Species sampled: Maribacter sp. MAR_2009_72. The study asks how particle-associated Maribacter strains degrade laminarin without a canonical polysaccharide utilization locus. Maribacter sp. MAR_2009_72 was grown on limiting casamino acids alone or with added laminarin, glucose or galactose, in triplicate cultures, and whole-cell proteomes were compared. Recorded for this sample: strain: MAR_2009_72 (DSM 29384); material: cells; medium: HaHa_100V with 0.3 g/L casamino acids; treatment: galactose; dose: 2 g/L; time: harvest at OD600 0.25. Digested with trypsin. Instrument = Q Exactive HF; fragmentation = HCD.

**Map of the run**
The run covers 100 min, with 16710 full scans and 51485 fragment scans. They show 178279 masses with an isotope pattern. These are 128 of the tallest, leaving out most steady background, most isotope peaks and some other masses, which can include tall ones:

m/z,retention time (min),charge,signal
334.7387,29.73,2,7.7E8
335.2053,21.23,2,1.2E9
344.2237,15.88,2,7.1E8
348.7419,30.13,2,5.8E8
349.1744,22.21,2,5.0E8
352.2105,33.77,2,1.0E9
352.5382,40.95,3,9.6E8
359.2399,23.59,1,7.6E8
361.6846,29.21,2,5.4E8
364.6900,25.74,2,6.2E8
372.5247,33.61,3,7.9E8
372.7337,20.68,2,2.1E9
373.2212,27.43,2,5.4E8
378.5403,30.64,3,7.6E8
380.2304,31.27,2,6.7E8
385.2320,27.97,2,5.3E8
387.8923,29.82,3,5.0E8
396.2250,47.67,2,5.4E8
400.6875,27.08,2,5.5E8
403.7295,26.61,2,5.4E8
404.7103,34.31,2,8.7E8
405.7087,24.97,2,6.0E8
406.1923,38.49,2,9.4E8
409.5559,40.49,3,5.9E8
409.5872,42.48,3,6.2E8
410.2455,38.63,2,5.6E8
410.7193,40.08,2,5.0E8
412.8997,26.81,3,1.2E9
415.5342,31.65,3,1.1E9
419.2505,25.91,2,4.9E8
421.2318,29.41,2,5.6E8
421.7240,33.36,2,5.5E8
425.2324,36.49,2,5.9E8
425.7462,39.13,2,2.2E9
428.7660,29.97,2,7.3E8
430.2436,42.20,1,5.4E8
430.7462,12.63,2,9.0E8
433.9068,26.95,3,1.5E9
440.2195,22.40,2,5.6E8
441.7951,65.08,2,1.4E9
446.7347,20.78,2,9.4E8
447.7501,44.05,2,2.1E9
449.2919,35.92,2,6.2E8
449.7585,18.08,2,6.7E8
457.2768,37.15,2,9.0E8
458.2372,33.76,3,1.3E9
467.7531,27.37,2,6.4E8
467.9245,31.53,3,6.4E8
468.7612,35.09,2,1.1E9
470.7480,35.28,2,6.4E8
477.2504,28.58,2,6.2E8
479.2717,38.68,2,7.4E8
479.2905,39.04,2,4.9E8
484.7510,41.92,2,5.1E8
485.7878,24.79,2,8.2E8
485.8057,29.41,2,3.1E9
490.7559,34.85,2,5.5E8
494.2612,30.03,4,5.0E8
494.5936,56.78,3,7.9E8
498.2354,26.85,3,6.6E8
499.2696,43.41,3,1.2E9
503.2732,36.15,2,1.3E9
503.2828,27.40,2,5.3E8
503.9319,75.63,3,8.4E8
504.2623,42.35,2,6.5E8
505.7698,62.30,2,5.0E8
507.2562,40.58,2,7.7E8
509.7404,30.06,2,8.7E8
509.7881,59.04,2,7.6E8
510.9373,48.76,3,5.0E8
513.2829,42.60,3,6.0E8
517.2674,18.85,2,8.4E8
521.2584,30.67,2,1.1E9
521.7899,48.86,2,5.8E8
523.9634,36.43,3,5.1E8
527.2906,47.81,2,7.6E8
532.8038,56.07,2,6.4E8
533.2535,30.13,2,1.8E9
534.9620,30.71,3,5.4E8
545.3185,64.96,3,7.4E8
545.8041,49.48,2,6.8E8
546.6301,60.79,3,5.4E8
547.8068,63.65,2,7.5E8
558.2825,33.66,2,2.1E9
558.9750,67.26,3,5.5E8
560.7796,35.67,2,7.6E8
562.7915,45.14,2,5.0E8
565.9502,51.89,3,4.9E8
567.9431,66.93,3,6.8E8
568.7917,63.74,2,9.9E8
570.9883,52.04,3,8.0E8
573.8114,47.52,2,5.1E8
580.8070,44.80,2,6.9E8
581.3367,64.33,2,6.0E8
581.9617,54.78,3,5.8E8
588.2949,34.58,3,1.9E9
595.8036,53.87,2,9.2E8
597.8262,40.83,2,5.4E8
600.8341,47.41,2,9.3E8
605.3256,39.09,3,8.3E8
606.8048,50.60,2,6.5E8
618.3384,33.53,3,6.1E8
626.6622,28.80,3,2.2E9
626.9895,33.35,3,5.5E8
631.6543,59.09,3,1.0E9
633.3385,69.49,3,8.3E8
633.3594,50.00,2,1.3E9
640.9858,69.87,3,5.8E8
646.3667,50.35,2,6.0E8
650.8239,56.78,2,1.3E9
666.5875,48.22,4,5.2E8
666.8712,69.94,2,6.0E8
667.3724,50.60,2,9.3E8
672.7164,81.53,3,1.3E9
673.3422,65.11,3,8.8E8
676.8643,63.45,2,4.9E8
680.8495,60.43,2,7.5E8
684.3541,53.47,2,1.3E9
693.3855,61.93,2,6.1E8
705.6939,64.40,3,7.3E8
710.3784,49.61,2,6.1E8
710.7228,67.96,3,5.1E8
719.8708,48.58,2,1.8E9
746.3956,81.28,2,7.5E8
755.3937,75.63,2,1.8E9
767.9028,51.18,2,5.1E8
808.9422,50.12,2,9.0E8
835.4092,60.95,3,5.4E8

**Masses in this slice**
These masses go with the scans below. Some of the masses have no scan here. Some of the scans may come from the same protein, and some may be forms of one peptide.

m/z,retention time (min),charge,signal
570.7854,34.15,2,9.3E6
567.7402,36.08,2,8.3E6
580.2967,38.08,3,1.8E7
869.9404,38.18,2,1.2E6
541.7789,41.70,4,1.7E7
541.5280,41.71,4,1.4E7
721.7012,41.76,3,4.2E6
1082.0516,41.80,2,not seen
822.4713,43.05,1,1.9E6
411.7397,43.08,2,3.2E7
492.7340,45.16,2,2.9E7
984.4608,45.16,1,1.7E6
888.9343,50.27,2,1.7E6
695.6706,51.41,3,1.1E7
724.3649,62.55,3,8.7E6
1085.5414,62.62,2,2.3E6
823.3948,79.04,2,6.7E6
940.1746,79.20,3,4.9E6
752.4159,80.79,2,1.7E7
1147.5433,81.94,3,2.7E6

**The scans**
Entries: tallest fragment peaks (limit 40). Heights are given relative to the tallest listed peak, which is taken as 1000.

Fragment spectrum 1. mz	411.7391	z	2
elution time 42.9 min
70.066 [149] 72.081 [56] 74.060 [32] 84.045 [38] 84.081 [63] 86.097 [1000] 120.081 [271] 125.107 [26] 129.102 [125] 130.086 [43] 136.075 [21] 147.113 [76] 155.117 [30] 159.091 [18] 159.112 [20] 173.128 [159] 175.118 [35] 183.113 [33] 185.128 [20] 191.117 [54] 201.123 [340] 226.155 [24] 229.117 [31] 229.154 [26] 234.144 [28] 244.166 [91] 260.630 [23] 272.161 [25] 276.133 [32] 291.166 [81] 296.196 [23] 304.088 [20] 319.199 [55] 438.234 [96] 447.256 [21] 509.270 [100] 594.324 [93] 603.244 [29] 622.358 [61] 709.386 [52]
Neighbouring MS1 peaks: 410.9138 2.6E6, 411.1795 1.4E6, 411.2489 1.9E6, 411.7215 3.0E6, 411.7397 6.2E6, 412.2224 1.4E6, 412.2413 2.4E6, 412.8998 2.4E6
Call: LSLAFGSK (prob. 85%); alternatively LSIAFGSK (prob. 15%)
I/L variants: identical fragment masses.
From: Peptidyl-dipeptidase Dcp (SAMN05192545_2717, A0ABY0URM6, Maribacter dokdonensis)
Annotation for the leading candidate: 84.081 [imm K-NH3], 86.097 [imm L/I], 120.081 [imm F], 129.102 [y1-H2O], 130.086 [y1-NH3], 147.113 [y1], 173.128 [a2], 183.113 [b2-H2O], 185.128 [int LA], 201.123 [b2], 234.144 [y2], 272.161 [int SLA], 276.133 [int AFG], 291.166 [y3], 296.196 [b3-H2O], 438.234 [y4], 509.270 [y5], 622.358 [y6], 709.386 [y7]

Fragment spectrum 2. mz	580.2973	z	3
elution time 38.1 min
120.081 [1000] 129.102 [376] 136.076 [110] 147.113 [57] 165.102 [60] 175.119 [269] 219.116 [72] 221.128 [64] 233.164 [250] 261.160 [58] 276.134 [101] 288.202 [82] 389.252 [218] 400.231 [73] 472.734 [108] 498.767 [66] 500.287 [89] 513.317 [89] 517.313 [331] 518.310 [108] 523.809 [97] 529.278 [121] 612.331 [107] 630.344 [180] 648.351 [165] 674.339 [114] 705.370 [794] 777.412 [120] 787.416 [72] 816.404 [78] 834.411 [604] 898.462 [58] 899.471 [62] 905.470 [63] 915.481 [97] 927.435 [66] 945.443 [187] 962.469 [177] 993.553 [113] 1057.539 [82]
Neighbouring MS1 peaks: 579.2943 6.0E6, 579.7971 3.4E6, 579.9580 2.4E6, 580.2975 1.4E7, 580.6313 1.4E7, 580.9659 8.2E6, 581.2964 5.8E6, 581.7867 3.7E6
Call: IKESATFQEGMQTLR (prob. 98%)
From: a variant or close relative of Peptidyl-dipeptidase Dcp (SAMN05192545_2717, A0ABY0URM6, Maribacter dokdonensis)
Annotation: 120.081 [imm F], 175.119 [y1], 276.134 [int FQ], 288.202 [y2], 389.252 [y3], 472.734 [y8-H2O²⁺], 500.287 [y4-NH3], 517.313 [y4], 612.331 [b6-H2O], 630.344 [b6], 648.351 [y5], 705.370 [y6], 777.412 [b7], 816.404 [y7-H2O], 834.411 [y7], 905.470 [b8], 945.443 [y8-NH3], 962.469 [y8]

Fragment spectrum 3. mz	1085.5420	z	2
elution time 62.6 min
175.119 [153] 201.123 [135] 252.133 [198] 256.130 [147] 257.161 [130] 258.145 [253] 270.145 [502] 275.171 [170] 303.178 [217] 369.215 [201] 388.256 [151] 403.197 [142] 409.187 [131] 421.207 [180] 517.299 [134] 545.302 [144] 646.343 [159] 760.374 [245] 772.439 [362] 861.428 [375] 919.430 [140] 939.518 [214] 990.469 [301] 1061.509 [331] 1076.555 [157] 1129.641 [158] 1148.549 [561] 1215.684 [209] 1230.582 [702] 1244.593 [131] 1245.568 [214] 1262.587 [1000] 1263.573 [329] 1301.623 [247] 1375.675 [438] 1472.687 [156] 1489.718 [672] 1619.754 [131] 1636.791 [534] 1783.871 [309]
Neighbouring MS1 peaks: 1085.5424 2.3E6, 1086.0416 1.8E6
Call: ISSVFFNLNSAETNEEIQK (prob. 99%)
From: a variant or close relative of Peptidyl-dipeptidase Dcp (SAMN05192545_2717, A0ABY0URM6, Maribacter dokdonensis)
Annotation: 201.123 [b2], 257.161 [y2-H2O], 258.145 [y2-NH3], 270.145 [b3-H2O], 275.171 [y2], 369.215 [b4-H2O], 388.256 [y3], 409.187 [int FFN], 421.207 [int SSVF], 517.299 [y4], 646.343 [y5], 760.374 [y6], 861.428 [y7], 990.469 [y8], 1061.509 [y9], 1148.549 [y10], 1244.593 [y11-H2O], 1245.568 [y11-NH3], 1262.587 [y11], 1375.675 [y12], 1472.687 [y13-NH3], 1489.718 [y13], 1619.754 [y14-NH3], 1636.791 [y14], 1783.871 [y15]

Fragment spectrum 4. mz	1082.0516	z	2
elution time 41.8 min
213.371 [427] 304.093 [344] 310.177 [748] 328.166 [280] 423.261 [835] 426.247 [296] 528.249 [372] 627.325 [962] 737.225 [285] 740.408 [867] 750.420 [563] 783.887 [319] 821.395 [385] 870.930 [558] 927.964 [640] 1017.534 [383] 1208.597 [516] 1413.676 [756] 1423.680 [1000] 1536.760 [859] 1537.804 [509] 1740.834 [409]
Call: FKDHVLSQGGTENPMVLYK (prob. 90%)
From: Peptidyl-dipeptidase Dcp (SAMN05192545_2717, A0ABY0URM6, Maribacter dokdonensis)
Annotation: 310.177 [y2], 328.166 [int PMV], 423.261 [y3], 528.249 [b4], 627.325 [b5], 740.408 [b6], 750.420 [y6], 821.395 [b15²⁺], 870.930 [b16²⁺], 1208.597 [y11], 1413.676 [b13], 1423.680 [y13], 1536.760 [y14], 1740.834 [b16]

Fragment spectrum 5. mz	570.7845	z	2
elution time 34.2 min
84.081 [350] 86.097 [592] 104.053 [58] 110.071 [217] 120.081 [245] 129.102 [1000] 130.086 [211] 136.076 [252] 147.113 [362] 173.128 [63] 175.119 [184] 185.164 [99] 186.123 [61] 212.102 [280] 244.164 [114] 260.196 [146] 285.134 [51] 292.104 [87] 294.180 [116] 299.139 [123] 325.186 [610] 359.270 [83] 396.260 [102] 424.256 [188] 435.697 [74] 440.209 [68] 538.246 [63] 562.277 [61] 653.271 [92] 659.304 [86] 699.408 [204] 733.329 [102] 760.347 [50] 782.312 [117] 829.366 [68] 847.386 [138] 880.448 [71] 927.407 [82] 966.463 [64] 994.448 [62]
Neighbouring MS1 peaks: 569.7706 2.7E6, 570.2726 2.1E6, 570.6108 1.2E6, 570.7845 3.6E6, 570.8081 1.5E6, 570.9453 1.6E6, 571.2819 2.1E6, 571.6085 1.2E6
Call: RGGAWMTSFK (prob. 90%)
From: Peptidyl-dipeptidase Dcp (SAMN05192545_2717, A0ABY0URM6, Maribacter dokdonensis)
Annotation: 84.081 [imm K-NH3], 104.053 [imm M], 120.081 [imm F], 129.102 [y1-H2O], 130.086 [y1-NH3], 147.113 [y1], 294.180 [y2], 562.277 [prec-NH3²⁺], 659.304 [b6], 760.347 [b7], 829.366 [b8-H2O], 847.386 [b8], 966.463 [y9-H2O], 994.448 [b9]

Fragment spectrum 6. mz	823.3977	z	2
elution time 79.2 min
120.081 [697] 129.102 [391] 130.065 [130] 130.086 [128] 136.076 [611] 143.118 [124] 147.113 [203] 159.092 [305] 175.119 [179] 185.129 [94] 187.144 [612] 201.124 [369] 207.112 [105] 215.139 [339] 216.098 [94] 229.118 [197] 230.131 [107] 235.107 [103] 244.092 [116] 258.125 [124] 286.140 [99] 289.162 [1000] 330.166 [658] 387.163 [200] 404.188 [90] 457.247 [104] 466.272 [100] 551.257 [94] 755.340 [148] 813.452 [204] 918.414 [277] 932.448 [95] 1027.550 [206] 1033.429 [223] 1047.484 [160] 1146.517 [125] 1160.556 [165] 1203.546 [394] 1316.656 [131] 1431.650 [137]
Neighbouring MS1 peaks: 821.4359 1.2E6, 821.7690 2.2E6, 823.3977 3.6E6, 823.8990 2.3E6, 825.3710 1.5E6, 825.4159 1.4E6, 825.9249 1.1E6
Call: WAEVLDADAFAYFK (prob. 99%)
From: Peptidyl-dipeptidase Dcp (SAMN05192545_2717, A0ABY0URM6, Maribacter dokdonensis)
Annotation: 120.081 [imm F], 129.102 [y1-H2O], 130.086 [y1-NH3], 136.076 [imm Y], 147.113 [y1], 159.092 [imm W], 230.131 [a2], 258.125 [b2], 387.163 [b3], 457.247 [y3], 932.448 [y8], 1047.484 [y9], 1160.556 [y10]

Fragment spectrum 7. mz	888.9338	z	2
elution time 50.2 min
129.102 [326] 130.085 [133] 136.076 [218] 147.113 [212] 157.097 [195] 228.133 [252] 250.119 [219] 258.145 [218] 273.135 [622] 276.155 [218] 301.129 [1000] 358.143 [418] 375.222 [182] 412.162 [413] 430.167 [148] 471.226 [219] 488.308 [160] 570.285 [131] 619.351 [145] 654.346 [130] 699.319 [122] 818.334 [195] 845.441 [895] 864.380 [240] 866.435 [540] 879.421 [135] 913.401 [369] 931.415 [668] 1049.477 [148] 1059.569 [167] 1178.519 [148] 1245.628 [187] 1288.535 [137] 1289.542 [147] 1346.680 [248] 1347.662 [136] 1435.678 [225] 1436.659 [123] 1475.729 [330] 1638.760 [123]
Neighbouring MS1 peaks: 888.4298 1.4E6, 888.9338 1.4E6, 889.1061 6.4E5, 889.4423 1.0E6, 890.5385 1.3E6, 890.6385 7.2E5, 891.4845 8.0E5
Call: HYETGETIPMELVEK isolated at M+1 (prob. 99%)
From: Peptidyl-dipeptidase Dcp (SAMN05192545_2717, A0ABY0URM6, Maribacter dokdonensis)
Annotation: 129.102 [y1-H2O], 130.085 [y1-NH3], 136.076 [imm Y], 147.113 [y1], 258.145 [y2-H2O], 273.135 [a2], 276.155 [y2], 301.129 [b2], 358.143 [int PME], 375.222 [y3], 412.162 [b3-H2O], 430.167 [b3], 471.226 [int IPME], 488.308 [y4], 818.334 [b7], 845.441 [y7], 879.421 [prec-H2O²⁺], 913.401 [b8-H2O], 931.415 [b8], 1059.569 [y9], 1245.628 [y11], 1288.535 [b11], 1289.542 [b11 isotope], 1346.680 [y12], 1475.729 [y13]

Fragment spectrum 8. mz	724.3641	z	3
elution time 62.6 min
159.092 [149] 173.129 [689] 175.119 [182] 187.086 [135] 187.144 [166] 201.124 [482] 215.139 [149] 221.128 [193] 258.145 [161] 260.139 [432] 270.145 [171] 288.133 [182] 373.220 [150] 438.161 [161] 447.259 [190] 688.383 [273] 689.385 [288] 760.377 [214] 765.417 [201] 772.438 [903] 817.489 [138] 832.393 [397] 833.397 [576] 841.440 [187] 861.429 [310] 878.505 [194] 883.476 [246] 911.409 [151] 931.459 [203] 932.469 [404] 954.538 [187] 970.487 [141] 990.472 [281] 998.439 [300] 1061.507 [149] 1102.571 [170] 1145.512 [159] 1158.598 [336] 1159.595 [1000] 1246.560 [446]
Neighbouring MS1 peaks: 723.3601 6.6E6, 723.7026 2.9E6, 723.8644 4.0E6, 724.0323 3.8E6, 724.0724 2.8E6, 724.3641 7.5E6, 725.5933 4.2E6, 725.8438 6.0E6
Call: ISSVFFNLNSAETNEEIQK isolated at M+1 (prob. 85%)
From: a variant or close relative of Peptidyl-dipeptidase Dcp (SAMN05192545_2717, A0ABY0URM6, Maribacter dokdonensis)
Annotation: 173.129 [a2], 201.124 [b2], 258.145 [y2-NH3], 270.145 [b3-H2O], 760.377 [y6], 861.429 [y7], 990.472 [y8], 1061.507 [y9]

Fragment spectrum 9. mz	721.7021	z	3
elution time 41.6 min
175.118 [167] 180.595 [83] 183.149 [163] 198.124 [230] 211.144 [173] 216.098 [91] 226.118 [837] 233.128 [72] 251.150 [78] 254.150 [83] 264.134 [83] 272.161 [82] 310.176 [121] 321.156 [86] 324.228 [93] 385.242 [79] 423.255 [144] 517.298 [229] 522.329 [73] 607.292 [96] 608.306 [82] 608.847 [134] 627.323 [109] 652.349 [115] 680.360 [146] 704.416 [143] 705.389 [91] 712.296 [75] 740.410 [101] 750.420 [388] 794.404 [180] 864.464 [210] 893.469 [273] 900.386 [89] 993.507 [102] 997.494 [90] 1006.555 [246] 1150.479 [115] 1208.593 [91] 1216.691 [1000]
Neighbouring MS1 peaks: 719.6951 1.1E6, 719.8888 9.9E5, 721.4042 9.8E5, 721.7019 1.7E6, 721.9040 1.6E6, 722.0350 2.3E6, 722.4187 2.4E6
Same neutral mass as scan 4, at another charge and at about the same time. The peaks in common include that scan's b5, b6, y2, y6 and y11.
Call: FKDHVLSQGGTENPMVLYK (prob. 99%)
From: Peptidyl-dipeptidase Dcp (SAMN05192545_2717, A0ABY0URM6, Maribacter dokdonensis)
Annotation: 310.176 [y2], 522.329 [y4], 627.323 [b5], 740.410 [b6], 750.420 [y6], 864.464 [y7], 993.507 [y8], 1208.593 [y11]

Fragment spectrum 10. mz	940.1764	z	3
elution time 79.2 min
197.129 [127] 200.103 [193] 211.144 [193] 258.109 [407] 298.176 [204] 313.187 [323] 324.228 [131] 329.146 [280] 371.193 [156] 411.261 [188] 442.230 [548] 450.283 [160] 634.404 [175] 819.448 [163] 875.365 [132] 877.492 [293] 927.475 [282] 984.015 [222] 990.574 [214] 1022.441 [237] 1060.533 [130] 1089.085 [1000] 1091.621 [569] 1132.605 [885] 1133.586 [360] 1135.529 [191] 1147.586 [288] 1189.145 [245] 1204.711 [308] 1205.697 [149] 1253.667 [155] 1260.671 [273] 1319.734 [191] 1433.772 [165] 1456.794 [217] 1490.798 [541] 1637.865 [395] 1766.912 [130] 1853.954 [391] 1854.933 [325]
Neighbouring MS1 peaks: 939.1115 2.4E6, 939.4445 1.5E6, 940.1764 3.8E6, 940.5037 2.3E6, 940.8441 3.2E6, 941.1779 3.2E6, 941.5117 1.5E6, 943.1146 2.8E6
Call: IAQEISPLLSEFGNDITLNEALFKR (prob. 90%)
From: Peptidyl-dipeptidase Dcp (SAMN05192545_2717, A0ABY0URM6, Maribacter dokdonensis)
Annotation: 200.103 [int AQ], 211.144 [int PL], 258.109 [int QE], 298.176 [int ISP], 313.187 [b3], 324.228 [int PLL], 329.146 [int AQE], 371.193 [int QEI], 411.261 [int ISPL], 442.230 [b4], 450.283 [y3], 634.404 [y5], 877.492 [y7], 927.475 [y16²⁺], 984.015 [y17²⁺], 990.574 [y8], 1089.085 [y19²⁺], 1091.621 [y9], 1132.605 [y20²⁺], 1189.145 [y21²⁺], 1204.711 [y10], 1253.667 [y22²⁺], 1319.734 [y11], 1433.772 [y12], 1490.798 [y13], 1637.865 [y14], 1766.912 [y15], 1853.954 [y16]

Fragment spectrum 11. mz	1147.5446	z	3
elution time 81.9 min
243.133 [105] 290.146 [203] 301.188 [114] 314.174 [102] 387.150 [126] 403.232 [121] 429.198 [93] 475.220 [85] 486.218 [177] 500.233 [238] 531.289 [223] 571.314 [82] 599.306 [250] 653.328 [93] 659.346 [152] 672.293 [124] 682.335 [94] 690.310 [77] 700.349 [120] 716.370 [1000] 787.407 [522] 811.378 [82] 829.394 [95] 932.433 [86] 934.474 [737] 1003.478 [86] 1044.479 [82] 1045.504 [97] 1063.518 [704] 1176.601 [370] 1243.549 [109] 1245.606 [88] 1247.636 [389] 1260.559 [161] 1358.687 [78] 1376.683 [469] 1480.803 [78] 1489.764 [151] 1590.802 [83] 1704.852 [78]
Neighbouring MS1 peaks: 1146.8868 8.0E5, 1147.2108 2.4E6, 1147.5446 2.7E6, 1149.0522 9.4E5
Call: AEIDAITENTDAPTFENTIEALEFSGQQLDR isolated at M+2 (prob. 65%); alternatively AEIDAITENTDAPTFEN[+0.9840]TIEALEFSGQQLDR isolated at M+1 (prob. 15%); alternatively AEIDAITEN[+0.9840]TDAPTFENTIEALEFSGQQLDR isolated at M+1 (prob. 10%)
The extra dalton could be deamidation or an isotope peak.
From: Peptidyl-dipeptidase Dcp (SAMN05192545_2717, A0ABY0URM6, Maribacter dokdonensis)
Annotation for the leading candidate: 290.146 [y2], 314.174 [b3], 403.232 [y3], 429.198 [b4], 475.220 [int PTFE], 500.233 [b5], 531.289 [y4], 659.346 [y5], 690.310 [int PTFENT], 716.370 [y6]

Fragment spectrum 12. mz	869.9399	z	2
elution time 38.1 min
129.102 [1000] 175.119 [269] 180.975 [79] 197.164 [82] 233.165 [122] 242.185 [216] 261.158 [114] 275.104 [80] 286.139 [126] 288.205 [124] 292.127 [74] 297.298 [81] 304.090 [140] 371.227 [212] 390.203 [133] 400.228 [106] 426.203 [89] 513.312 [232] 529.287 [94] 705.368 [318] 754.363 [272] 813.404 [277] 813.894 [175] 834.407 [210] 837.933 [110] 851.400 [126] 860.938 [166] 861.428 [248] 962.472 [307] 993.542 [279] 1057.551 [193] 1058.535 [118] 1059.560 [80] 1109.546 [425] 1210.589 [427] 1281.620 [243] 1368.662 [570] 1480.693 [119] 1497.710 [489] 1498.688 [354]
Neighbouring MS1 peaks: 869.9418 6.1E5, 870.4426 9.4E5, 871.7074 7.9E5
Same neutral mass as scan 2, in a different charge state and at about the same time. Recurring here: that scan's y1, y2, y6, y7 and y8.
Call: IKESATFQEGMQTLR (prob. 99%)
From: a variant or close relative of Peptidyl-dipeptidase Dcp (SAMN05192545_2717, A0ABY0URM6, Maribacter dokdonensis)
Annotation: 175.119 [y1], 242.185 [b2], 288.205 [y2], 371.227 [b3], 705.368 [y6], 813.404 [y14²⁺], 834.407 [y7], 860.938 [prec-H2O²⁺], 861.428 [prec-NH3²⁺], 962.472 [y8], 1109.546 [y9], 1210.589 [y10], 1281.620 [y11], 1368.662 [y12], 1480.693 [y13-NH3], 1497.710 [y13]

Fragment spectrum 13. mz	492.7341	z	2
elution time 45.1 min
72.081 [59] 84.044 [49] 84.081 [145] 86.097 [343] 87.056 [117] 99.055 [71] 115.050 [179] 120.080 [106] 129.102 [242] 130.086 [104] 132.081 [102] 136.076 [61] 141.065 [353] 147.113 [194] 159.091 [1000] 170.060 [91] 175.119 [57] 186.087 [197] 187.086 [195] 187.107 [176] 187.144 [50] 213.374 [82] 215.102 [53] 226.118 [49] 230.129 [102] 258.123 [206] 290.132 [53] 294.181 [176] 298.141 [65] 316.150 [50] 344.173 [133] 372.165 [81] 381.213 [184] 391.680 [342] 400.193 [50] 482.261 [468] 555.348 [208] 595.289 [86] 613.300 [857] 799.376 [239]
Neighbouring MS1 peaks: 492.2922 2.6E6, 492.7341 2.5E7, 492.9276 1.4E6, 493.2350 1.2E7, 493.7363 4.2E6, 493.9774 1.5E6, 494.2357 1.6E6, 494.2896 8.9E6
Call: GGAWMTSFK (prob. 99%)
From: Peptidyl-dipeptidase Dcp (SAMN05192545_2717, A0ABY0URM6, Maribacter dokdonensis)
Annotation: 84.081 [imm K-NH3], 87.056 [a2], 115.050 [b2], 120.080 [imm F], 129.102 [y1-H2O], 130.086 [y1-NH3], 147.113 [y1], 159.091 [imm W], 186.087 [b3], 230.129 [int AW-CO], 258.123 [int AW], 294.181 [y2], 344.173 [a4], 372.165 [b4], 381.213 [y3], 391.680 [y6-NH3²⁺], 400.193 [y6²⁺], 482.261 [y4], 595.289 [y5-H2O], 613.300 [y5], 799.376 [y6]

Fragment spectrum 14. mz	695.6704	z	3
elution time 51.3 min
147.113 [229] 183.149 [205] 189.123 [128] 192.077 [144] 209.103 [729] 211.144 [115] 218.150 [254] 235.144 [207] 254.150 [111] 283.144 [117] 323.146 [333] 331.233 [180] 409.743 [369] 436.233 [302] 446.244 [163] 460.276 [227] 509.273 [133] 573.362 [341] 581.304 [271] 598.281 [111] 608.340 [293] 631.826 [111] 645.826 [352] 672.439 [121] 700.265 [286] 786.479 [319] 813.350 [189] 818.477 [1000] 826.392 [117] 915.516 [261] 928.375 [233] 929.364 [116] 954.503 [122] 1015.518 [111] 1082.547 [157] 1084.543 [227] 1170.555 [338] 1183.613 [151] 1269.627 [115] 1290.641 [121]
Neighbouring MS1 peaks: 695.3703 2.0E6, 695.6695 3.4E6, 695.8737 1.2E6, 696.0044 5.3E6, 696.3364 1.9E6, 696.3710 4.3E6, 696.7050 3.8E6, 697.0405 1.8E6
Call: GFHNDELDNQENVLEIAK (prob. 99%)
From: Peptidyl-dipeptidase Dcp (SAMN05192545_2717, A0ABY0URM6, Maribacter dokdonensis)
Annotation: 147.113 [y1], 218.150 [y2], 331.233 [y3], 460.276 [y4], 573.362 [y5], 672.439 [y6], 700.265 [b6], 786.479 [y7], 813.350 [b7], 915.516 [y8], 928.375 [b8]

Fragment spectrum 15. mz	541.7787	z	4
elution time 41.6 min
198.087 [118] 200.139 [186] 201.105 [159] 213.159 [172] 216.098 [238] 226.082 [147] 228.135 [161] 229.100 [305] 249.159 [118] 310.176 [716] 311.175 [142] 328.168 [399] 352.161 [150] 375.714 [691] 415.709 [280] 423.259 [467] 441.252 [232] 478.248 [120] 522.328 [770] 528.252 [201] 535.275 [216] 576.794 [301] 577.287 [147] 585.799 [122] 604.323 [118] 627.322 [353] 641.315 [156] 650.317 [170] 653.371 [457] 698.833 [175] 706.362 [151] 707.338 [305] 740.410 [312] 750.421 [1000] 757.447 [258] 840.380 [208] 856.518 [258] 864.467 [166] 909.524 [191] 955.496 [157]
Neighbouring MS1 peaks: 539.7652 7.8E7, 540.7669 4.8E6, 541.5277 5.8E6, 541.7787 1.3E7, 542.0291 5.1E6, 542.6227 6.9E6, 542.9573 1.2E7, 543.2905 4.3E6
Call: FKDHVLSQGGTENPMVLYK isolated at M+1 (prob. 99%)
From: Peptidyl-dipeptidase Dcp (SAMN05192545_2717, A0ABY0URM6, Maribacter dokdonensis)
Annotation: 198.087 [int SQ-H2O], 201.105 [int PM-CO], 213.159 [int VL], 216.098 [int SQ], 229.100 [int PM], 310.176 [y2], 328.168 [int PMV], 352.161 [int DHV], 375.714 [y6²⁺], 423.259 [y3], 441.252 [int PMVL], 478.248 [b8²⁺], 522.328 [y4], 528.252 [b4], 535.275 [b10²⁺], 576.794 [b11-H2O²⁺], 577.287 [b11-NH3²⁺], 585.799 [b11²⁺], 627.322 [b5], 641.315 [b12-H2O²⁺], 650.317 [b12²⁺], 653.371 [y5], 698.833 [b13-NH3²⁺], 707.338 [b13²⁺], 740.410 [b6], 750.421 [y6], 864.467 [y7], 955.496 [b8]

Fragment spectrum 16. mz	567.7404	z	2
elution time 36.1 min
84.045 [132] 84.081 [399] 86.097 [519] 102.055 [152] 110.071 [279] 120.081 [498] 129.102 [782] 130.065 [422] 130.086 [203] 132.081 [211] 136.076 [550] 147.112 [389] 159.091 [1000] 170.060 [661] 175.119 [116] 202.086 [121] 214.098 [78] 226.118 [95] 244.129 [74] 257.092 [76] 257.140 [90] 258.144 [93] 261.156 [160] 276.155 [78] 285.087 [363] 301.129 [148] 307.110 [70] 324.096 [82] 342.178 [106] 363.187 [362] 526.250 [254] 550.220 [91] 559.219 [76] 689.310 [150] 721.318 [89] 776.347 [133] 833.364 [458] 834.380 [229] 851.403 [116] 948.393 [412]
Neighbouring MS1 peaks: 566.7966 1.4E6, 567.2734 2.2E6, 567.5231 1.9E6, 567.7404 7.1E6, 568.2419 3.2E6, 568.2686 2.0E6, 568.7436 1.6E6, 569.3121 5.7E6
Call: WDGSYYSEK (prob. 99%)
From: a variant or close relative of Peptidyl-dipeptidase Dcp (SAMN05192545_2717, A0ABY0URM6, Maribacter dokdonensis)
Annotation: 84.045 [imm E-H2O], 84.081 [imm K-NH3], 102.055 [imm E], 129.102 [y1-H2O], 130.086 [y1-NH3], 136.076 [imm Y], 147.112 [y1], 159.091 [imm W], 258.144 [y2-H2O], 276.155 [y2], 363.187 [y3], 526.250 [y4], 689.310 [y5], 776.347 [y6], 833.364 [y7], 948.393 [y8]

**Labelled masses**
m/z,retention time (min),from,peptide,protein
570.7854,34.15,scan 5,RGGAWMTSFK,Peptidyl-dipeptidase Dcp (A0ABY0URM6)
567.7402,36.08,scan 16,WDGSYYSEK,a variant or close relative of Peptidyl-dipeptidase Dcp (A0ABY0URM6)
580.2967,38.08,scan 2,IKESATFQEGMQTLR,a variant or close relative of Peptidyl-dipeptidase Dcp (A0ABY0URM6)
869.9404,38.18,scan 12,IKESATFQEGMQTLR,a variant or close relative of Peptidyl-dipeptidase Dcp (A0ABY0URM6)
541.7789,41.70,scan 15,FKDHVLSQGGTENPMVLYK isolated at M+1,Peptidyl-dipeptidase Dcp (A0ABY0URM6)
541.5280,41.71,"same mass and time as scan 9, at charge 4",FKDHVLSQGGTENPMVLYK,Peptidyl-dipeptidase Dcp (A0ABY0URM6)
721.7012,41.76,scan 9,FKDHVLSQGGTENPMVLYK,Peptidyl-dipeptidase Dcp (A0ABY0URM6)
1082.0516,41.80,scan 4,FKDHVLSQGGTENPMVLYK,Peptidyl-dipeptidase Dcp (A0ABY0URM6)
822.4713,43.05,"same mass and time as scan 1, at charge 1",LSLAFGSK,Peptidyl-dipeptidase Dcp (A0ABY0URM6)
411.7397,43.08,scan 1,LSLAFGSK,Peptidyl-dipeptidase Dcp (A0ABY0URM6)
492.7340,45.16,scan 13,GGAWMTSFK,Peptidyl-dipeptidase Dcp (A0ABY0URM6)
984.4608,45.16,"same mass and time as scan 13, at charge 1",GGAWMTSFK,Peptidyl-dipeptidase Dcp (A0ABY0URM6)
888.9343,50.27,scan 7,HYETGETIPMELVEK isolated at M+1,Peptidyl-dipeptidase Dcp (A0ABY0URM6)
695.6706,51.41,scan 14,GFHNDELDNQENVLEIAK,Peptidyl-dipeptidase Dcp (A0ABY0URM6)
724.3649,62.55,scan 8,ISSVFFNLNSAETNEEIQK isolated at M+1,a variant or close relative of Peptidyl-dipeptidase Dcp (A0ABY0URM6)
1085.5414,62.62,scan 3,ISSVFFNLNSAETNEEIQK,a variant or close relative of Peptidyl-dipeptidase Dcp (A0ABY0URM6)
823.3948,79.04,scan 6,WAEVLDADAFAYFK,Peptidyl-dipeptidase Dcp (A0ABY0URM6)
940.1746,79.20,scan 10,IAQEISPLLSEFGNDITLNEALFKR,Peptidyl-dipeptidase Dcp (A0ABY0URM6)
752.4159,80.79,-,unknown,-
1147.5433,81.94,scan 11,AEIDAITENTDAPTFENTIEALEFSGQQLDR isolated at M+2 (uncertain),Peptidyl-dipeptidase Dcp (A0ABY0URM6)

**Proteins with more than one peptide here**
- Scans 1, 2, 3, 4, 5, 6, 7, 8, 9, 10, 11, 12, 13, 14, 15 and 16: 12 peptides of Peptidyl-dipeptidase Dcp (SAMN05192545_2717, A0ABY0URM6, Maribacter dokdonensis) or of its close relatives.